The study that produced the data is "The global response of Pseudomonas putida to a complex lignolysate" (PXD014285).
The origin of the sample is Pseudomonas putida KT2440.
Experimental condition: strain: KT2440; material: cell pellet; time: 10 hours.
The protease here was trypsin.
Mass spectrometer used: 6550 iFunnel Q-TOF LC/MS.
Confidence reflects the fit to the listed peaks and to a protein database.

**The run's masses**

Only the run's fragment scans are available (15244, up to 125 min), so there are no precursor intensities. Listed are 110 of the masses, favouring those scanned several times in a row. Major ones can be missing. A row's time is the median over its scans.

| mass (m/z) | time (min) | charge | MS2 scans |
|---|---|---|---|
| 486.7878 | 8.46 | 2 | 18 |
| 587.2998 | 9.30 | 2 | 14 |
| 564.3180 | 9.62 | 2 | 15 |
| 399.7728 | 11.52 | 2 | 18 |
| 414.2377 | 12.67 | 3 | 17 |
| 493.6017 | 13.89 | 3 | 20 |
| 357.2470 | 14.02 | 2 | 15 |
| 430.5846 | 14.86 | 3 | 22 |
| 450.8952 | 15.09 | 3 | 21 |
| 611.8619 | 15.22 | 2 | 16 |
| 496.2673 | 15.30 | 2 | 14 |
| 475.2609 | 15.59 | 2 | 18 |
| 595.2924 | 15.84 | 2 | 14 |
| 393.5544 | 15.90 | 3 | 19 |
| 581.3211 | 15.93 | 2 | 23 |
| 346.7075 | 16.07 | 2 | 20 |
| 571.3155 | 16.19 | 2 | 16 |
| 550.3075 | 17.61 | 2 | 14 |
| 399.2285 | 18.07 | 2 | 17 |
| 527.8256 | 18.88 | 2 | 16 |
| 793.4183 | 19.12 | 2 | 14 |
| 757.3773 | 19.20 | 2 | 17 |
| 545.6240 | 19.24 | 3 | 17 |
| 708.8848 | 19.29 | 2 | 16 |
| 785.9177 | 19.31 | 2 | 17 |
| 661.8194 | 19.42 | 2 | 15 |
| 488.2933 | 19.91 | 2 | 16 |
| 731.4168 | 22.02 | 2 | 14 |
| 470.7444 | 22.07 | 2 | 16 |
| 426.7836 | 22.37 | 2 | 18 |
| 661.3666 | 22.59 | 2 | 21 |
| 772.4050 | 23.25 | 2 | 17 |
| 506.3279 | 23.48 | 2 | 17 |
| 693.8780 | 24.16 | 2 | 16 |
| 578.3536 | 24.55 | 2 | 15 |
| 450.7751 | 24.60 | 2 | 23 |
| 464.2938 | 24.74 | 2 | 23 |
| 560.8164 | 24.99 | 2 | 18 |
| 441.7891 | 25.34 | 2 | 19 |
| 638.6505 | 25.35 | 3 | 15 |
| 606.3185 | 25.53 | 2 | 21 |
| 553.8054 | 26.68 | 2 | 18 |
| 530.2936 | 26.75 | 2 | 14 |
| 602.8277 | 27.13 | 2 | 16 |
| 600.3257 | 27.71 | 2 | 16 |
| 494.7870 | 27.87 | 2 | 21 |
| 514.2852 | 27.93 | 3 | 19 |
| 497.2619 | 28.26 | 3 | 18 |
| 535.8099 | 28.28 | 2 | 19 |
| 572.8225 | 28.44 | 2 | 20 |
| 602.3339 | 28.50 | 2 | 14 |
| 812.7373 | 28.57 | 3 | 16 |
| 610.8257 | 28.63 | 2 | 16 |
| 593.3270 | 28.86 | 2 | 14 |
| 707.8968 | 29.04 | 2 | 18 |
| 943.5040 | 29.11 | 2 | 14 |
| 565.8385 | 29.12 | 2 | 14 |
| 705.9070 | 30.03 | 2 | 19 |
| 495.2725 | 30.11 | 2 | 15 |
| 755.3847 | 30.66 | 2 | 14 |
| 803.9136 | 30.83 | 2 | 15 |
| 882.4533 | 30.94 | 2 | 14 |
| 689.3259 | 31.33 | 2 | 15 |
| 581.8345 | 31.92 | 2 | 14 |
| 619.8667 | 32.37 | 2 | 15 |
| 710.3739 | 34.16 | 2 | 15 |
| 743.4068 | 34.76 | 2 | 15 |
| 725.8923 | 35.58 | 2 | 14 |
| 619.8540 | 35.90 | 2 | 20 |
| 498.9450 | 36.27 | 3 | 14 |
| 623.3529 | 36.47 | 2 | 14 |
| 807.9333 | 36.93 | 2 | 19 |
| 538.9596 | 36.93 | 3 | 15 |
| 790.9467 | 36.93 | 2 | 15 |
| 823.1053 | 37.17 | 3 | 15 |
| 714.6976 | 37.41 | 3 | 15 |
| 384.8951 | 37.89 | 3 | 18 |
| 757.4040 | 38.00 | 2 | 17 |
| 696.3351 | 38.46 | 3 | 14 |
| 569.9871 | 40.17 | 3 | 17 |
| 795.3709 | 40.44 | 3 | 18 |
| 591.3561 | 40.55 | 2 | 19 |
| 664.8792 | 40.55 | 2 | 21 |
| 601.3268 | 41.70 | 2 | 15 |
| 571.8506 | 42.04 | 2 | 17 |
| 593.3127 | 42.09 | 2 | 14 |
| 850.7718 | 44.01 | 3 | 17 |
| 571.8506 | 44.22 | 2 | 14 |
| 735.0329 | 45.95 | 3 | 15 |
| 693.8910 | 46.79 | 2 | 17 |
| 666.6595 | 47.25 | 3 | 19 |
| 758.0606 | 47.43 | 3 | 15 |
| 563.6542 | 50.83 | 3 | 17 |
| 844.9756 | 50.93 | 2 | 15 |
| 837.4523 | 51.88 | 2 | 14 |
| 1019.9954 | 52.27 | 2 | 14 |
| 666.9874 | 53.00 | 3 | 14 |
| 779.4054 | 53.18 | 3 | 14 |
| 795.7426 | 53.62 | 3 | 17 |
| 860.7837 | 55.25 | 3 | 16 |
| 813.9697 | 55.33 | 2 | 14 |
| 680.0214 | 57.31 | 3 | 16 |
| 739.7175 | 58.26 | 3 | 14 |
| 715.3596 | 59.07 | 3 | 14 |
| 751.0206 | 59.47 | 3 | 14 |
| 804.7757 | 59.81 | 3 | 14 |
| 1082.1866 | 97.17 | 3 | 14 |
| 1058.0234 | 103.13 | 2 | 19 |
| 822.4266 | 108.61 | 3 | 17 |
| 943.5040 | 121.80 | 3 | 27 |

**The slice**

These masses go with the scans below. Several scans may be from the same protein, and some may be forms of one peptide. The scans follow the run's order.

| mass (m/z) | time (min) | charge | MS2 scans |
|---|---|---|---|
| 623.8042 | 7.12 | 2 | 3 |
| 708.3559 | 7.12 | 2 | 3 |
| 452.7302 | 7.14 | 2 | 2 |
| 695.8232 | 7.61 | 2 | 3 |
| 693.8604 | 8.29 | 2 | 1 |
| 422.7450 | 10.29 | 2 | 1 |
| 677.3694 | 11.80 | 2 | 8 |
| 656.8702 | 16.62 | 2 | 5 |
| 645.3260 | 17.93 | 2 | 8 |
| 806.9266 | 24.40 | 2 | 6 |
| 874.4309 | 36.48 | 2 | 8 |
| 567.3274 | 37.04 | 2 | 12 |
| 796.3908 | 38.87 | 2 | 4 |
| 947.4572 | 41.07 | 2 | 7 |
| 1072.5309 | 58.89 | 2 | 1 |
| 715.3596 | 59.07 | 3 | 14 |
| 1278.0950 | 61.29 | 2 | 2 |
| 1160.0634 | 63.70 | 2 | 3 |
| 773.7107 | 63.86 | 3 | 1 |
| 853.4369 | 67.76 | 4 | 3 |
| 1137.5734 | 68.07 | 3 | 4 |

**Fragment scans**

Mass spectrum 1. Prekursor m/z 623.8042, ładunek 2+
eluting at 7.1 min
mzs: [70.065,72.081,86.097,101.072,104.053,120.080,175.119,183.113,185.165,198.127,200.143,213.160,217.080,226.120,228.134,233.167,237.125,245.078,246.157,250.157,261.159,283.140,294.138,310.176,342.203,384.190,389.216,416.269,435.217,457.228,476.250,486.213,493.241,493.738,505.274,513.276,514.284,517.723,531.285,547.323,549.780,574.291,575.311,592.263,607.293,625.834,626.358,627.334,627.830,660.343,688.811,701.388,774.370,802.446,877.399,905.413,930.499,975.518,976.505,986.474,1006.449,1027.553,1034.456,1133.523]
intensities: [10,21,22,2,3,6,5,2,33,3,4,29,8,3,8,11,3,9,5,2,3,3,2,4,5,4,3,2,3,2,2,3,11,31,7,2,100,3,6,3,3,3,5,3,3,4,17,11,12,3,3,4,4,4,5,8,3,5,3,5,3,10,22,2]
Annotation:
- 72.081: immonium V
- 86.097: immonium L/I
- 101.072: immonium Q
- 104.053: immonium M
- 175.119: y1
- 185.165: a2
- 213.160: b2
- 246.157: y2
- 342.203: b3
- 416.269: y4
- 457.228: b4
- 513.276: y5-H2O
- 517.723: y9²⁺
- 531.285: y5
- 905.413: y8
- 1034.456: y9
- 1133.523: y10
Interpretation: IVEDMQDGLAR, 99%
From: dihydrouracil dehydrogenase (NAD(+)) (pydA, Q88FQ0)

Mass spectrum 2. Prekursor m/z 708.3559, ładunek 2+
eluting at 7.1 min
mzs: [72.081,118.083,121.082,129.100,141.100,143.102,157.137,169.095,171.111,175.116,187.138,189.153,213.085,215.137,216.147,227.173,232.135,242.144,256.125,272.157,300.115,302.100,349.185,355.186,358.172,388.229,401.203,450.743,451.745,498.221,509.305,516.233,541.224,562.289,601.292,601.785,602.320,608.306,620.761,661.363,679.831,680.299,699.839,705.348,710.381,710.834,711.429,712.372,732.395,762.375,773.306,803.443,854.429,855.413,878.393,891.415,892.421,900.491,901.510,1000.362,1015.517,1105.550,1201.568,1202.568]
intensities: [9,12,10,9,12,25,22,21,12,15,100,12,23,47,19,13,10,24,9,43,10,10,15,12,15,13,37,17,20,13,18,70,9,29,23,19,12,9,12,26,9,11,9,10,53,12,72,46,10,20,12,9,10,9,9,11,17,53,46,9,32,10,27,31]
Annotation:
- 72.081: immonium V
- 175.116: y1
- 215.137: b2
- 272.157: b3
- 302.100: internal GED
- 349.185: y3
- 401.203: b4
- 450.743: y9²⁺
- 498.221: b5-H2O
- 516.233: b5
- 562.289: y5
- 601.292: y12²⁺
- 661.363: y6
- 699.839: precursor-NH3²⁺
- 732.395: y7
- 803.443: y8
- 854.429: b9
- 900.491: y9
- 1015.517: y10
- 1201.568: y12
- 1202.568: y12+i
Interpretation: TLGEDPAAVNVSSR, 99%
From: dihydrouracil dehydrogenase (NAD(+)) (pydA, Q88FQ0)

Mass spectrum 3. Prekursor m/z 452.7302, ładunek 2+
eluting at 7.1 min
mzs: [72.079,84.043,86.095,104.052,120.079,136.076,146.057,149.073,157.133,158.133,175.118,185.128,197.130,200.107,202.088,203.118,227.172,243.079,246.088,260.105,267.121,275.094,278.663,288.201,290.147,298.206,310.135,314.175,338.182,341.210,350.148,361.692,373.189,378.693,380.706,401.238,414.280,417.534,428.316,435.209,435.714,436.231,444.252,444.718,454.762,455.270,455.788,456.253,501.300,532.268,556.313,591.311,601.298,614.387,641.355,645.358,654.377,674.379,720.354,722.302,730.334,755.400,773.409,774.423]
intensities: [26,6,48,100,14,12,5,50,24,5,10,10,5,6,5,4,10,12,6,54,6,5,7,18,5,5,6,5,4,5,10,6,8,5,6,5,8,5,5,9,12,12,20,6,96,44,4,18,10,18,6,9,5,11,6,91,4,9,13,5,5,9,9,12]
Annotation:
- 84.043: immonium E-H2O
- 86.095: immonium L/I
- 104.052: immonium M
- 175.118: y1
- 243.079: b2-NH3
- 260.105: b2
- 288.201: y2
- 314.175: y5-H2O²⁺
- 373.189: b3
- 378.693: y6-NH3²⁺
- 532.268: y4
- 645.358: y5
- 730.334: b6
- 755.400: y6-H2O
- 773.409: y6
Interpretation: MQLDEIR, 95%
From: DNA-directed RNA polymerase subunit beta (rpoB, Q88QP2)

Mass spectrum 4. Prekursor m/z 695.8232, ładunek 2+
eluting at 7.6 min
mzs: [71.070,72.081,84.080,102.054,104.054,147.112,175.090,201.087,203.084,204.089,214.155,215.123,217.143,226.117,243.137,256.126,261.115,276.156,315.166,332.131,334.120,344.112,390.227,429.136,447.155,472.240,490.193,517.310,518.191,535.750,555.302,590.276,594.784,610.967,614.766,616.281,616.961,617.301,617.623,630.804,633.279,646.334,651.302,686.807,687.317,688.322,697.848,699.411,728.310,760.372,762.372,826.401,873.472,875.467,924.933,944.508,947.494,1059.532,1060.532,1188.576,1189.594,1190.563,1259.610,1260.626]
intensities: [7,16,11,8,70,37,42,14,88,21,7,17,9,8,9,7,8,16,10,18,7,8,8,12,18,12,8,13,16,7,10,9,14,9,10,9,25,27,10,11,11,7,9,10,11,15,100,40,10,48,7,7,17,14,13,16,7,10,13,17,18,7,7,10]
Annotation:
- 84.080: immonium K-NH3
- 102.054: immonium E
- 104.054: immonium M
- 147.112: y1
- 175.090: a2
- 201.087: internal AE
- 203.084: b2
- 204.089: b2+i
- 276.156: y2
- 332.131: b3
- 429.136: b4-H2O
- 447.155: b4
- 490.193: a5
- 518.191: b5
- 594.784: y10²⁺
- 646.334: y5
- 687.317: precursor-NH3²⁺
- 760.372: y6
- 873.472: y7
- 944.508: y8
- 1059.532: y9
- 1060.532: y9+i
- 1188.576: y10
- 1259.610: y11
Interpretation: MAEDALNEQLEK, 99%
From: DNA-directed RNA polymerase subunit beta (rpoB, Q88QP2)

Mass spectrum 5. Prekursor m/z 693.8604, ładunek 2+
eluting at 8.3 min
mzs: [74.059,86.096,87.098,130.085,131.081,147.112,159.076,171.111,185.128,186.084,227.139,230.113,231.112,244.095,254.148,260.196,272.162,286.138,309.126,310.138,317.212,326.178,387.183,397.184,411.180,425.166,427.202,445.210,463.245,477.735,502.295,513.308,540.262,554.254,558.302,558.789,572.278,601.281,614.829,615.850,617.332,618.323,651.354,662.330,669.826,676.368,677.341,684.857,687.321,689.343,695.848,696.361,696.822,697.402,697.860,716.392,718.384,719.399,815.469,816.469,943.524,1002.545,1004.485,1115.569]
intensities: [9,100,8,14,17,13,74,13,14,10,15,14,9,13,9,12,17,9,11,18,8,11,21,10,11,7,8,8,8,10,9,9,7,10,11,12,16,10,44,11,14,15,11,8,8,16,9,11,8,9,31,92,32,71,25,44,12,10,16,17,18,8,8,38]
Annotation:
- 86.096: immonium L/I
- 87.098: immonium L/I+i
- 130.085: y1-NH3
- 131.081: a2
- 147.112: y1
- 159.076: b2
- 171.111: internal GL
- 185.128: internal AL
- 254.148: b3-H2O
- 260.196: y2
- 272.162: b3
- 286.138: internal LN[Deamidated]G
- 387.183: b4
- 502.295: y6
- 554.254: b6-H2O
- 572.278: b6
- 614.829: y13²⁺
- 617.332: y7
- 684.857: precursor-H2O²⁺
- 716.392: y8
- 815.469: y9
- 816.469: y9+i
- 943.524: y10
- 1115.569: y12
Interpretation: SALN[Deamidated]GQVVDGGAGLK, 99%
From: DNA-directed RNA polymerase subunit beta (rpoB, Q88QP2)

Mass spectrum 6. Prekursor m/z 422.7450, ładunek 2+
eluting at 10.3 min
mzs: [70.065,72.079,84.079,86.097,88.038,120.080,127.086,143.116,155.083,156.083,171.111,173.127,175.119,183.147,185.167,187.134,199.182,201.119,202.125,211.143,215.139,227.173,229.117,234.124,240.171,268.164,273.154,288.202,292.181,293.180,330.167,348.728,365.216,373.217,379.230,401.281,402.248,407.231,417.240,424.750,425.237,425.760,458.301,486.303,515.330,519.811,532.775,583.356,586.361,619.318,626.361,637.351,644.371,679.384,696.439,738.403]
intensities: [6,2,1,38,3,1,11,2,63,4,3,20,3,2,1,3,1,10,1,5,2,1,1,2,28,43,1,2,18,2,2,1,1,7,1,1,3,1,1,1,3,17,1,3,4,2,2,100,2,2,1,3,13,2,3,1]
Annotation:
- 86.097: immonium L/I
- 173.127: a2
- 175.119: y1
- 288.202: y2
- 330.167: b3
- 379.230: y6²⁺
- 402.248: y3
- 425.237: b4-H2O
- 515.330: y4
- 626.361: y5-H2O
- 644.371: y5
Interpretation: SLEINLR, 99%
From: dihydrouracil dehydrogenase (NAD(+)) (pydA, Q88FQ0)

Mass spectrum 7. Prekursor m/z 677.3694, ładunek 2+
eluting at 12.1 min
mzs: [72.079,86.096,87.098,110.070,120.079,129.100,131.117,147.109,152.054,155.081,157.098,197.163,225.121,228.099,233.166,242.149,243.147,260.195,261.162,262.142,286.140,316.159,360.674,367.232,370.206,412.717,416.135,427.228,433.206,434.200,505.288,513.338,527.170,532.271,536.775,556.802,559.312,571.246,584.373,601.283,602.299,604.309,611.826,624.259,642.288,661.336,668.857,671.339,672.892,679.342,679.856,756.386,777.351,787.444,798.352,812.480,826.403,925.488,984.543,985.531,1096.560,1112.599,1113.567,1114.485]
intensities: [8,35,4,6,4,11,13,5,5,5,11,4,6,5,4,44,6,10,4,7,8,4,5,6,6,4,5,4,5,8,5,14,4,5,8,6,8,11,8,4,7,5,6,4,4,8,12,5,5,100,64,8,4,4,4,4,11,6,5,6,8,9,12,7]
Annotation:
- 72.079: immonium V
- 86.096: immonium L/I
- 225.121: b2-NH3
- 242.149: b2
- 260.195: y2
- 367.232: internal PGVL
- 370.206: b3
- 427.228: b4
- 513.338: y5
- 556.802: y11²⁺
- 584.373: y6
- 611.826: y12-H2O²⁺
- 668.857: precursor-NH3²⁺
- 812.480: y8
- 984.543: y10
- 1112.599: y11
Interpretation: LQQGDDLAPGVLK, 99%
From: DNA-directed RNA polymerase subunit beta (rpoB, Q88QP2)

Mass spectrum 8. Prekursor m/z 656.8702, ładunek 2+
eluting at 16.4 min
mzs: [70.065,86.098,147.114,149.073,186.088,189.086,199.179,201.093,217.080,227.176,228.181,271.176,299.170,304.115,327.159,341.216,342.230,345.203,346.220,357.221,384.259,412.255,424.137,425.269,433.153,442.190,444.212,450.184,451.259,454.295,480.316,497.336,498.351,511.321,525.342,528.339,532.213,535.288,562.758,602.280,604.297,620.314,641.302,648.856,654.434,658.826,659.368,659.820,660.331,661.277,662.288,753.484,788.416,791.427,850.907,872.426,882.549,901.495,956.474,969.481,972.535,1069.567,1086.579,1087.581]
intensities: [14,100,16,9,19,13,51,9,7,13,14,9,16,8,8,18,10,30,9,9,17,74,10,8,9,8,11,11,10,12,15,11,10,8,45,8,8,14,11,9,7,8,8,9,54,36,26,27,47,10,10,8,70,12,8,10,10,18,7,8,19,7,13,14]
Annotation:
- 70.065: immonium P
- 86.098: immonium L/I
- 147.114: y1
- 186.088: internal NA
- 199.179: a2
- 227.176: b2
- 299.170: internal INA
- 341.216: b3
- 384.259: a4
- 412.255: b4
- 442.190: internal PASAD
- 451.259: y9²⁺
- 525.342: b5
- 535.288: y11-NH3²⁺
- 620.314: y6
- 788.416: y8
- 901.495: y9
- 972.535: y10
- 1069.567: y11-NH3
- 1086.579: y11
- 1087.581: y11+i
Interpretation: LINALPASADISK, 99%
From: Arginine--tRNA ligase (argS, Q88CU1)

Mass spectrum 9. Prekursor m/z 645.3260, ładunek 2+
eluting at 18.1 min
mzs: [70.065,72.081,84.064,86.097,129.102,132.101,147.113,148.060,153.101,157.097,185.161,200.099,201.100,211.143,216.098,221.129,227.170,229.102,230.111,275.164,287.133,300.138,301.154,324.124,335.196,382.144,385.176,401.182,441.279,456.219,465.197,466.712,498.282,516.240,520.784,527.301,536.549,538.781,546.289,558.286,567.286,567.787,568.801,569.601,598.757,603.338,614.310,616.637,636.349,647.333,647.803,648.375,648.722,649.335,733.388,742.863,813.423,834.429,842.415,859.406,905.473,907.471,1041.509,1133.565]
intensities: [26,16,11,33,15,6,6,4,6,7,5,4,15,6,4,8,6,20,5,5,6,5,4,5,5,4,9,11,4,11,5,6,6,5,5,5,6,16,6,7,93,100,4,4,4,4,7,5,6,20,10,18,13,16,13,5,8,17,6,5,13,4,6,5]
Annotation:
- 70.065: immonium P
- 72.081: immonium V
- 129.102: a2
- 147.113: y1
- 157.097: b2
- 300.138: internal PMA
- 401.182: internal PMAT
- 558.286: y11-H2O²⁺
- 567.286: y11²⁺
- 567.787: y11²⁺+i
- 733.388: y7
- 834.429: y8
- 905.473: y9
- 1133.565: y11
Interpretation: GVPMATPVFDGAK, 90%
From: DNA-directed RNA polymerase subunit beta (rpoB, Q88QP2)

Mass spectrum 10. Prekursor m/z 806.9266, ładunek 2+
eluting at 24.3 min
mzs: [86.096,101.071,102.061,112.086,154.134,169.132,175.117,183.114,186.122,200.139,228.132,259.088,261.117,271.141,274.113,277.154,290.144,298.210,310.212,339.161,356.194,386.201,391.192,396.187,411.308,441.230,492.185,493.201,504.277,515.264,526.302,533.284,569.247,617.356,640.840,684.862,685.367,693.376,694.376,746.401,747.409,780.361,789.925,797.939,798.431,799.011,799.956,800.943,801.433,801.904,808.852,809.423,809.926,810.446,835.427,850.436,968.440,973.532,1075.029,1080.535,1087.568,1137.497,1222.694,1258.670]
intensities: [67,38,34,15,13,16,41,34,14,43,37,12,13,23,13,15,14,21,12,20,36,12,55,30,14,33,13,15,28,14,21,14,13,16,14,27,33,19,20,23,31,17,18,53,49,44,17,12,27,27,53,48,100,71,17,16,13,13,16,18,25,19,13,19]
Annotation:
- 86.096: immonium L/I
- 101.071: a1
- 112.086: immonium R-NH3
- 175.117: y1
- 200.139: a2
- 228.132: b2
- 290.144: y2
- 339.161: b3-NH3
- 356.194: b3
- 391.192: y3
- 396.187: b4-NH3
- 504.277: y4
- 526.302: b5
- 617.356: y5
- 684.862: y12-NH3²⁺
- 685.367: y12-NH3²⁺+i
- 693.376: y12²⁺
- 746.401: y6
- 797.939: precursor-H2O²⁺
- 798.431: precursor-NH3²⁺
- 850.436: b8-NH3
- 973.532: y8
- 1087.568: y9
- 1222.694: b11
Interpretation: QVQGINNIELITDR, 99%
From: dihydrouracil dehydrogenase (NAD(+)) (pydA, Q88FQ0)

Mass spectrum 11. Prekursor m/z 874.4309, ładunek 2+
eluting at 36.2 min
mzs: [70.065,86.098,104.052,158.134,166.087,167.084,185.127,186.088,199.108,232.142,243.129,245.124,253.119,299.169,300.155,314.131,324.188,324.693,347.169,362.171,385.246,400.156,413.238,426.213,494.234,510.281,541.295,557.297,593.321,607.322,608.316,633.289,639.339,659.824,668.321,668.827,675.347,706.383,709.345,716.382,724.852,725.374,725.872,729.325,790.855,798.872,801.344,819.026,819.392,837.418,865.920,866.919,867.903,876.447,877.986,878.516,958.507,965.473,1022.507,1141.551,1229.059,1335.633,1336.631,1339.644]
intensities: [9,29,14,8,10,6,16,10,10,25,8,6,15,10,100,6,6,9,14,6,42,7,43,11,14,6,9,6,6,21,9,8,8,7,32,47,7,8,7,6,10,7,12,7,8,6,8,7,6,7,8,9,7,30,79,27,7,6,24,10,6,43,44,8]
Annotation:
- 70.065: immonium P
- 86.098: immonium L/I
- 104.052: immonium M
- 185.127: b2
- 186.088: internal GQ
- 232.142: y2
- 300.155: b3
- 347.169: y3
- 385.246: a4
- 413.238: b4
- 494.234: y4
- 607.322: y5
- 639.339: b6
- 668.321: y12²⁺
- 668.827: y12²⁺+i
- 706.383: y6
- 724.852: y13²⁺
- 837.418: y7
- 865.920: precursor-NH3²⁺
- 965.473: y8
- 1022.507: y9
- 1141.551: b11
- 1335.633: y12
- 1336.631: y12+i
Interpretation: LADLPESGQMVLFDGR, 99%
From: DNA-directed RNA polymerase subunit beta (rpoB, Q88QP2)

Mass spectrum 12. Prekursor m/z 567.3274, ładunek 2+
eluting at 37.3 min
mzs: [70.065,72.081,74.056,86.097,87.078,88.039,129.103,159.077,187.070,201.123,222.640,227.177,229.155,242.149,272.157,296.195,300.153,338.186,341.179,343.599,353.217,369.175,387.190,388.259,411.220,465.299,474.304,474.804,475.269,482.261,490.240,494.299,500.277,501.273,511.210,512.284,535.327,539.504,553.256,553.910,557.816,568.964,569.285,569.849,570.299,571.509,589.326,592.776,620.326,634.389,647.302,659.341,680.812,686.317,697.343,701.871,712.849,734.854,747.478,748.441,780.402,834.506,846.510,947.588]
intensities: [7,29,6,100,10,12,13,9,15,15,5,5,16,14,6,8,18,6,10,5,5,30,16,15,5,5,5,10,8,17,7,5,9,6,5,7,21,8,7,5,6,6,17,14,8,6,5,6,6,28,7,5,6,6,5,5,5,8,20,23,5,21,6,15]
Annotation:
- 72.081: immonium V
- 86.097: immonium L/I
- 88.039: immonium D
- 129.103: y1-H2O
- 159.077: a2
- 187.070: b2
- 201.123: internal LS
- 242.149: internal AGI
- 272.157: a3
- 300.153: b3
- 369.175: b4-H2O
- 387.190: b4
- 388.259: y4
- 465.299: y9-H2O²⁺
- 474.304: y9²⁺
- 482.261: b5-H2O
- 500.277: b5
- 535.327: y5
- 634.389: y6
- 747.478: y7
- 834.506: y8
- 947.588: y9
Interpretation: ADLSIVFAGIK, 99%
From: dihydrouracil dehydrogenase (NAD(+)) (pydA, Q88FQ0)

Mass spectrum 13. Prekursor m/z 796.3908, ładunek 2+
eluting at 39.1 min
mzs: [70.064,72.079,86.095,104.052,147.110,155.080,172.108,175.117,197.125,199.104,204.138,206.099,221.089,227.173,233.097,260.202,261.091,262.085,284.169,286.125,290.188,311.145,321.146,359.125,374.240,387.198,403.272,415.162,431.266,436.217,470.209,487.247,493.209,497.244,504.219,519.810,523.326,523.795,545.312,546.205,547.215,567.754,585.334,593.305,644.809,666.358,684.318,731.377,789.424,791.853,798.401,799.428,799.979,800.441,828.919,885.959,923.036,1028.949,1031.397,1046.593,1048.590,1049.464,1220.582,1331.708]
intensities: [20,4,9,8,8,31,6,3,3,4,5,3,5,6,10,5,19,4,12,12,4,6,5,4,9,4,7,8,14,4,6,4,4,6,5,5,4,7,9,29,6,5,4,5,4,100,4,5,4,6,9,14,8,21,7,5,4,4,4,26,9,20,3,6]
Annotation:
- 70.064: immonium P
- 72.079: immonium V
- 86.095: immonium L/I
- 104.052: immonium M
- 147.110: y1
- 155.080: internal PG
- 233.097: a2
- 260.202: y2
- 261.091: b2
- 286.125: internal PGM
- 415.162: b4
- 523.795: y9²⁺
- 546.205: b5
- 666.358: y12²⁺
- 1046.593: y9
- 1331.708: y12
Interpretation: MEPGMPESFNVLIK, 90%
From: DNA-directed RNA polymerase subunit beta (rpoB, Q88QP2)

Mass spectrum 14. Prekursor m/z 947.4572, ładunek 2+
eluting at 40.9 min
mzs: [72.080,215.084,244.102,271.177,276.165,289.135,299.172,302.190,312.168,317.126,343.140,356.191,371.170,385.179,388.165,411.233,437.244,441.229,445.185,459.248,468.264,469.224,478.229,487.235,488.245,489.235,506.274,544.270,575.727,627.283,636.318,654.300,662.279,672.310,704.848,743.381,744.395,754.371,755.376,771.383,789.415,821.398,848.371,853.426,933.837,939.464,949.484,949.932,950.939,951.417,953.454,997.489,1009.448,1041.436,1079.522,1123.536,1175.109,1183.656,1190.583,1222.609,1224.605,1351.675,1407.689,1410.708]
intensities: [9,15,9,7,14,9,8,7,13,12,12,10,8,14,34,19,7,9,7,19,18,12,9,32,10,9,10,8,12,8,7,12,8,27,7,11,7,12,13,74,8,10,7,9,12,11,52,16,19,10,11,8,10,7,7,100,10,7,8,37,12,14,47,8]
Annotation:
- 72.080: immonium V
- 276.165: y2
- 299.172: internal GAAV
- 317.126: b4
- 356.191: internal AVGQ
- 388.165: b5
- 469.224: b6-H2O
- 487.235: b6
- 489.235: internal VPEY
- 506.274: y4
- 654.300: b8-H2O
- 672.310: b8
- 743.381: a9
- 771.383: b9
- 789.415: y14²⁺
- 853.426: y16²⁺
- 997.489: b11
- 1009.448: y8-NH3
- 1123.536: y9
- 1222.609: y10
- 1407.689: y12
Interpretation: GMGAAVGQVPEYVEMVTR, 99%
From: dihydrouracil dehydrogenase (NAD(+)) (pydA, Q88FQ0)

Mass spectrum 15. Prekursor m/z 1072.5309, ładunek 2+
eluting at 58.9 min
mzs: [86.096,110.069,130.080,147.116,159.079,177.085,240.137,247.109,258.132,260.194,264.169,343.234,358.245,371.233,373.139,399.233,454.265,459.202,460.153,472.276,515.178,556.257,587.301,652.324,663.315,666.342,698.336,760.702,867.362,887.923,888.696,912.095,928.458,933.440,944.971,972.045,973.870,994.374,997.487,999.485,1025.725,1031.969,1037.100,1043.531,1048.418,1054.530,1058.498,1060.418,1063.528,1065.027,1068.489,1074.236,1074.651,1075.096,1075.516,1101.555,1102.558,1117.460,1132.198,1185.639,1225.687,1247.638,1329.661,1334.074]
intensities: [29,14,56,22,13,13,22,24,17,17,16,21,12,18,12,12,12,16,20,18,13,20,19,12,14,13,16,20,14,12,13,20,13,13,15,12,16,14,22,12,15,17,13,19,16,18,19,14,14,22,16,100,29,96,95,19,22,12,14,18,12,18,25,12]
Annotation:
- 86.096: immonium L/I
- 110.069: immonium H
- 147.116: y1
- 159.079: b2
- 240.137: b3-H2O
- 343.234: a4
- 371.233: b4
- 454.265: b5-H2O
- 472.276: b5
- 587.301: b6
- 698.336: b7-H2O
- 999.485: b18²⁺
- 1043.531: b10
- 1063.528: precursor-H2O²⁺
- 1101.555: y9
- 1102.558: y9+i
- 1329.661: y11
Interpretation: GTVITDEVLDGLEHGQWFK, 90%
From: DNA-directed RNA polymerase subunit beta (rpoB, Q88QP2)

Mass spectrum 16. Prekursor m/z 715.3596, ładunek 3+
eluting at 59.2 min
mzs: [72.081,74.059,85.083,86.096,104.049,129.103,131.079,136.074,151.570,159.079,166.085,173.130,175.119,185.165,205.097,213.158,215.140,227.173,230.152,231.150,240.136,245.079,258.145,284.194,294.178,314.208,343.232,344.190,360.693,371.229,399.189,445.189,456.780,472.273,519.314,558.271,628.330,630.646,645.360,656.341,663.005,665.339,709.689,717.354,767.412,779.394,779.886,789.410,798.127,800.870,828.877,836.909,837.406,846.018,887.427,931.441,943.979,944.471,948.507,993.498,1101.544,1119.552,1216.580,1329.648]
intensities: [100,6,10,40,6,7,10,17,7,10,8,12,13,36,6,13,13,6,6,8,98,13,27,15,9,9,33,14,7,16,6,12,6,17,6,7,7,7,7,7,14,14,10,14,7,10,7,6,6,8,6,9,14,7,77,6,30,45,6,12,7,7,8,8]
The same neutral mass as scan 15, in a different charge state and at about the same time. Shared peaks include that scan's b2, b4, b5, y9 and y11.
Annotation:
- 72.081: immonium V
- 74.059: y1²⁺
- 86.096: immonium L/I
- 129.103: y1-H2O
- 131.079: a2
- 159.079: b2
- 185.165: internal VI-CO
- 213.158: internal VI
- 215.140: internal IT
- 230.152: a3
- 240.136: b3-H2O
- 245.079: internal DE
- 258.145: b3
- 294.178: y2
- 314.208: internal TVI
- 343.232: a4
- 371.229: b4
- 472.273: b5
- 665.339: y5
- 709.689: precursor-NH3³⁺
- 779.394: y13²⁺
- 836.909: y14²⁺
- 837.406: y14²⁺+i
- 887.427: y15²⁺
- 931.441: y7
- 943.979: y16²⁺
- 993.498: y17²⁺
- 1101.544: y9
- 1216.580: y10
- 1329.648: y11
Interpretation: GTVITDEVLDGLEHGQWFK, 90%
From: DNA-directed RNA polymerase subunit beta (rpoB, Q88QP2)

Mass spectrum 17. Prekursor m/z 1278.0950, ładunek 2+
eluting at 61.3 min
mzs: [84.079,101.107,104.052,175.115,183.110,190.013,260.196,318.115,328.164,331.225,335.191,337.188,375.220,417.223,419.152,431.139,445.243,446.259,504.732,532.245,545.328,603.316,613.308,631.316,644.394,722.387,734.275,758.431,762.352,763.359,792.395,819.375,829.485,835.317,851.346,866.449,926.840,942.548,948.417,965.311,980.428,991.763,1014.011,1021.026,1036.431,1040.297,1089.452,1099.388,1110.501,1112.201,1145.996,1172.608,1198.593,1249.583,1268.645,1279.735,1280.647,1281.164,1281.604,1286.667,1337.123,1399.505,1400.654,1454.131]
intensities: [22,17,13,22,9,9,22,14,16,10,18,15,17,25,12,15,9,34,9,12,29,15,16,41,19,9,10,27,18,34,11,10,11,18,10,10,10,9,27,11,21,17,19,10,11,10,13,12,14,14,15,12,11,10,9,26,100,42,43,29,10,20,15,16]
Annotation:
- 84.079: immonium K-NH3
- 101.107: immonium K
- 104.052: immonium M
- 260.196: y2
- 328.164: b3-H2O
- 375.220: y3
- 417.223: b4
- 446.259: y4
- 532.245: b5
- 545.328: y5
- 603.316: a6
- 613.308: b6-H2O
- 631.316: b6
- 644.394: y6
- 758.431: y7
- 762.352: b7
- 819.375: b8
- 829.485: y8
- 942.548: y9
- 948.417: b9
- 1172.608: y11
- 1268.645: y12-H2O
- 1286.667: y12
Interpretation: LTMADVMGESAYNDDLANVVADLK, 99%
From: Arginine--tRNA ligase (argS, Q88CU1)

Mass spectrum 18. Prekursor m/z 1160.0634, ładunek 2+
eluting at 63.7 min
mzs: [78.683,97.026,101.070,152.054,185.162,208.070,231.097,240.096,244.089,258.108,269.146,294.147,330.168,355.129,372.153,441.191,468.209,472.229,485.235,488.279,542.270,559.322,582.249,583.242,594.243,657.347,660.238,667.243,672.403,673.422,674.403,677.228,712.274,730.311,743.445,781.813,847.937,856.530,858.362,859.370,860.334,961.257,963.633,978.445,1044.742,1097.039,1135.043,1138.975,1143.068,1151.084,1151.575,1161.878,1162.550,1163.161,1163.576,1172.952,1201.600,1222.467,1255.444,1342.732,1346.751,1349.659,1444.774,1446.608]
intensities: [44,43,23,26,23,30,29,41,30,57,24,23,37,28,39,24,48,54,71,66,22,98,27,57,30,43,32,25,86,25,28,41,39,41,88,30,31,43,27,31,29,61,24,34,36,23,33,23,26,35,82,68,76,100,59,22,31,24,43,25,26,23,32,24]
Annotation:
- 101.070: a1
- 240.096: b2-H2O
- 258.108: b2
- 355.129: b3-NH3
- 372.153: b3
- 468.209: b4-NH3
- 485.235: b4
- 488.279: y4
- 559.322: y5
- 582.249: b5-H2O
- 583.242: b5-NH3
- 672.403: y6
- 712.274: b6-NH3
- 743.445: y7
- 856.530: y8
- 858.362: b7-H2O
- 1151.084: precursor-H2O²⁺
- 1151.575: precursor-NH3²⁺
- 1342.732: y12
- 1446.608: b12-NH3
Interpretation: QENLDEFTDEEILALANNLK, 45%; else QENLDEFTDEEIIALANNLK, 45%
From: DNA-directed RNA polymerase subunit beta (rpoB, Q88QP2)

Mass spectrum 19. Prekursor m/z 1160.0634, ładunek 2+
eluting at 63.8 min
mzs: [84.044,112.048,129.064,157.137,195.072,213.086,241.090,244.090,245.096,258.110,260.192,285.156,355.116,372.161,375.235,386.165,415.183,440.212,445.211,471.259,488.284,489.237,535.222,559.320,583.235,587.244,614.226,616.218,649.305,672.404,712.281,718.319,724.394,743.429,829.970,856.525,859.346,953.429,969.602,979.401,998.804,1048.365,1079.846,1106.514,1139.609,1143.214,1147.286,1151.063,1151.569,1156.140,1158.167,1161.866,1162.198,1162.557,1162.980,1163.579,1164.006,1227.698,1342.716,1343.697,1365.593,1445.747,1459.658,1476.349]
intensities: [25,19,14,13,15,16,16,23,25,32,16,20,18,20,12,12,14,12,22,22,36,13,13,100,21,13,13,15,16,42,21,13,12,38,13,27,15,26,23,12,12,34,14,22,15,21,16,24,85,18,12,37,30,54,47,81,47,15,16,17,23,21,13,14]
Annotation:
- 84.044: immonium E-H2O
- 258.110: b2
- 471.259: y4-NH3
- 488.284: y4
- 559.320: y5
- 583.235: b5-NH3
- 672.404: y6
- 712.281: b6-NH3
- 856.525: y8
- 859.346: b7-NH3
- 969.602: y9
- 1151.063: precursor-H2O²⁺
- 1151.569: precursor-NH3²⁺
- 1227.698: y11
- 1342.716: y12
Interpretation: QENLDEFTDEEILALANNLK, 45%; else QENLDEFTDEEIIALANNLK, 45%
From: DNA-directed RNA polymerase subunit beta (rpoB, Q88QP2)

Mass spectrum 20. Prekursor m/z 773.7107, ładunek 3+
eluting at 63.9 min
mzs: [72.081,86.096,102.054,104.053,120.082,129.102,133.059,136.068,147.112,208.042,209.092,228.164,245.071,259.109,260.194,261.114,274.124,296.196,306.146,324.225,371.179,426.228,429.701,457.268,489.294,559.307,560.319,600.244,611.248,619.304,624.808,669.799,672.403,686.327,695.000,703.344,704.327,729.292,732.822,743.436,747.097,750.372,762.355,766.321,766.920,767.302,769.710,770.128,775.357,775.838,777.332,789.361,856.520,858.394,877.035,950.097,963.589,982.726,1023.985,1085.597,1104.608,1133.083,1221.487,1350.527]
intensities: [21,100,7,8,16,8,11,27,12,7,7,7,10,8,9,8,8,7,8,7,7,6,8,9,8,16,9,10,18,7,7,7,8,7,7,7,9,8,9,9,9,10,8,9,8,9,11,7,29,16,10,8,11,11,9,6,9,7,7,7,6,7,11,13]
Annotation:
- 86.096: immonium L/I
- 102.054: immonium E
- 120.082: immonium F
- 129.102: y1-H2O
- 147.112: y1
- 260.194: y2
- 672.403: y6
- 743.436: y7
- 856.520: y8
- 1221.487: b10
- 1350.527: b11
Interpretation: QENLDEFTDEEILALANNLK, 45%; else QENLDEFTDEEIIALANNLK, 45%
From: DNA-directed RNA polymerase subunit beta (rpoB, Q88QP2)

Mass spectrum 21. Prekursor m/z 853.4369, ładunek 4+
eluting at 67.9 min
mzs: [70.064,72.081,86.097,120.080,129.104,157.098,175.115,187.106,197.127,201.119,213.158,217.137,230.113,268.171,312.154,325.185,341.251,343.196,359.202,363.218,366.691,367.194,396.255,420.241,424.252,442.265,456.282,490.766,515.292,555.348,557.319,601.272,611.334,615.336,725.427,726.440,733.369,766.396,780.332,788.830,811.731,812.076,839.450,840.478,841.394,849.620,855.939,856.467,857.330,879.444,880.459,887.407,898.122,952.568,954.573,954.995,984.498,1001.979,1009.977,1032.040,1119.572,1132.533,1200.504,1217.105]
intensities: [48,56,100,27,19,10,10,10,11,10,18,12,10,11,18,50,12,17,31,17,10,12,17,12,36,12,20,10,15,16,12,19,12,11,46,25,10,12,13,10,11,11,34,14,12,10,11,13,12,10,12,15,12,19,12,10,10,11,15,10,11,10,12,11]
Annotation:
- 70.064: immonium P
- 72.081: immonium V
- 86.097: immonium L/I
- 129.104: a2
- 157.098: b2
- 187.106: internal VS
- 197.127: internal PV
- 213.158: internal VI
- 312.154: internal PVD
- 325.185: b4-H2O
- 343.196: b4
- 359.202: y3
- 363.218: y7²⁺
- 420.241: y8²⁺
- 424.252: b5-H2O
- 442.265: b5
- 515.292: y5
- 555.348: b6
- 725.427: y7
- 887.407: b17-H2O²⁺
Interpretation: GVVSVIMPVEDMPHDANGTPVDVVLNPLGVPSR, 90%
From: DNA-directed RNA polymerase subunit beta (rpoB, Q88QP2)

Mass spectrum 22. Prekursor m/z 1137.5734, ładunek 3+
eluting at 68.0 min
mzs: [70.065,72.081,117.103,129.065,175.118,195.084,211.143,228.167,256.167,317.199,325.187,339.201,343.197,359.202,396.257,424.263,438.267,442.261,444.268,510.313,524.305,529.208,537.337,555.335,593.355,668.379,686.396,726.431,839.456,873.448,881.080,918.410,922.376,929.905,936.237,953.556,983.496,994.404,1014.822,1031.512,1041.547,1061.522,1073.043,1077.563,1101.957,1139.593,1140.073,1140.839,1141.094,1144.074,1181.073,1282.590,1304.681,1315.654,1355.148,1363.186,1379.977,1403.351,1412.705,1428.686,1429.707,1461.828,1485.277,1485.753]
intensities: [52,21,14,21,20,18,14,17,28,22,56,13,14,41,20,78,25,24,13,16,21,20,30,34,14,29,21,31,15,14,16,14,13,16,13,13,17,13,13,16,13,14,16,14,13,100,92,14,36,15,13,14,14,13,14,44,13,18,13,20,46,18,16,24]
The same neutral mass as scan 21, at another charge and at about the same time. The peaks in common include scan 21's b4, b5 and y3.
Annotation:
- 70.065: immonium P
- 72.081: immonium V
- 175.118: y1
- 228.167: a3
- 256.167: b3
- 325.187: b4-H2O
- 343.197: b4
- 359.202: y3
- 424.263: b5-H2O
- 438.267: internal LNPL
- 442.261: b5
- 537.337: b6-H2O
- 668.379: b7-H2O
- 686.396: b7
- 1077.563: y21²⁺
- 1363.186: y26²⁺
- 1428.686: y27²⁺
- 1461.828: y14
Interpretation: GVVSVIMPVEDMPHDANGTPVDVVLNPLGVPSR, 90%
From: DNA-directed RNA polymerase subunit beta (rpoB, Q88QP2)

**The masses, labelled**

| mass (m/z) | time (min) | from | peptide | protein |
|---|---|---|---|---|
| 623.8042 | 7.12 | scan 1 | IVEDMQDGLAR | pydA |
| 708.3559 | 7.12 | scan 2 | TLGEDPAAVNVSSR | pydA |
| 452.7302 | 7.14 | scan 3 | MQLDEIR | rpoB |
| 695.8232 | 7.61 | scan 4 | MAEDALNEQLEK | rpoB |
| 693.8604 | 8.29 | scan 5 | SALN[Deamidated]GQVVDGGAGLK | rpoB |
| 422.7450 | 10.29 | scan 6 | SLEINLR | pydA |
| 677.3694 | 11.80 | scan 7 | LQQGDDLAPGVLK | rpoB |
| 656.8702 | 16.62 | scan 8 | LINALPASADISK | argS |
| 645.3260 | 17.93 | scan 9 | GVPMATPVFDGAK | rpoB |
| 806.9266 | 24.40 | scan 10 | QVQGINNIELITDR | pydA |
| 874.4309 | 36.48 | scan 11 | LADLPESGQMVLFDGR | rpoB |
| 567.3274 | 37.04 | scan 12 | ADLSIVFAGIK | pydA |
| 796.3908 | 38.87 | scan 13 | MEPGMPESFNVLIK | rpoB |
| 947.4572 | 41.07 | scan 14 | GMGAAVGQVPEYVEMVTR | pydA |
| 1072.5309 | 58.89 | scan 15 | GTVITDEVLDGLEHGQWFK | rpoB |
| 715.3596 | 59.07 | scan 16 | GTVITDEVLDGLEHGQWFK | rpoB |
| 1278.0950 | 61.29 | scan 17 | LTMADVMGESAYNDDLANVVADLK | argS |
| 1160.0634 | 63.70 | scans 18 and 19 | QENLDEFTDEEILALANNLK (I or L uncertain) | rpoB |
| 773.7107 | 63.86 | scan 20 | QENLDEFTDEEILALANNLK (I or L uncertain) | rpoB |
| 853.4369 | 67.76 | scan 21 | GVVSVIMPVEDMPHDANGTPVDVVLNPLGVPSR | rpoB |
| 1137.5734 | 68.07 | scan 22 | GVVSVIMPVEDMPHDANGTPVDVVLNPLGVPSR | rpoB |

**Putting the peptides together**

- Scans 1, 2, 6, 10, 12 and 14: 6 peptides of dihydrouracil dehydrogenase (NAD(+)) (pydA, Q88FQ0). These scans cover residues 2-12, 46-59, 69-89, 145-162 and 293-303 of its 424 residues.
- Scans 3, 4, 5, 7, 9, 11, 13, 15, 16, 18, 19, 20, 21 and 22: 10 peptides of DNA-directed RNA polymerase subunit beta (rpoB, Q88QP2). These scans cover residues 956-962, 982-996, 998-1016, 1019-1030, 1053-1065, 1091-1123, 1173-1192, 1194-1206, 1216-1231 and 1330-1343 of its 1357 residues.
- Scans 8 and 17: 2 peptides of Arginine--tRNA ligase (argS, Q88CU1). These scans cover residues 66-78 and 252-275 of its 578 residues.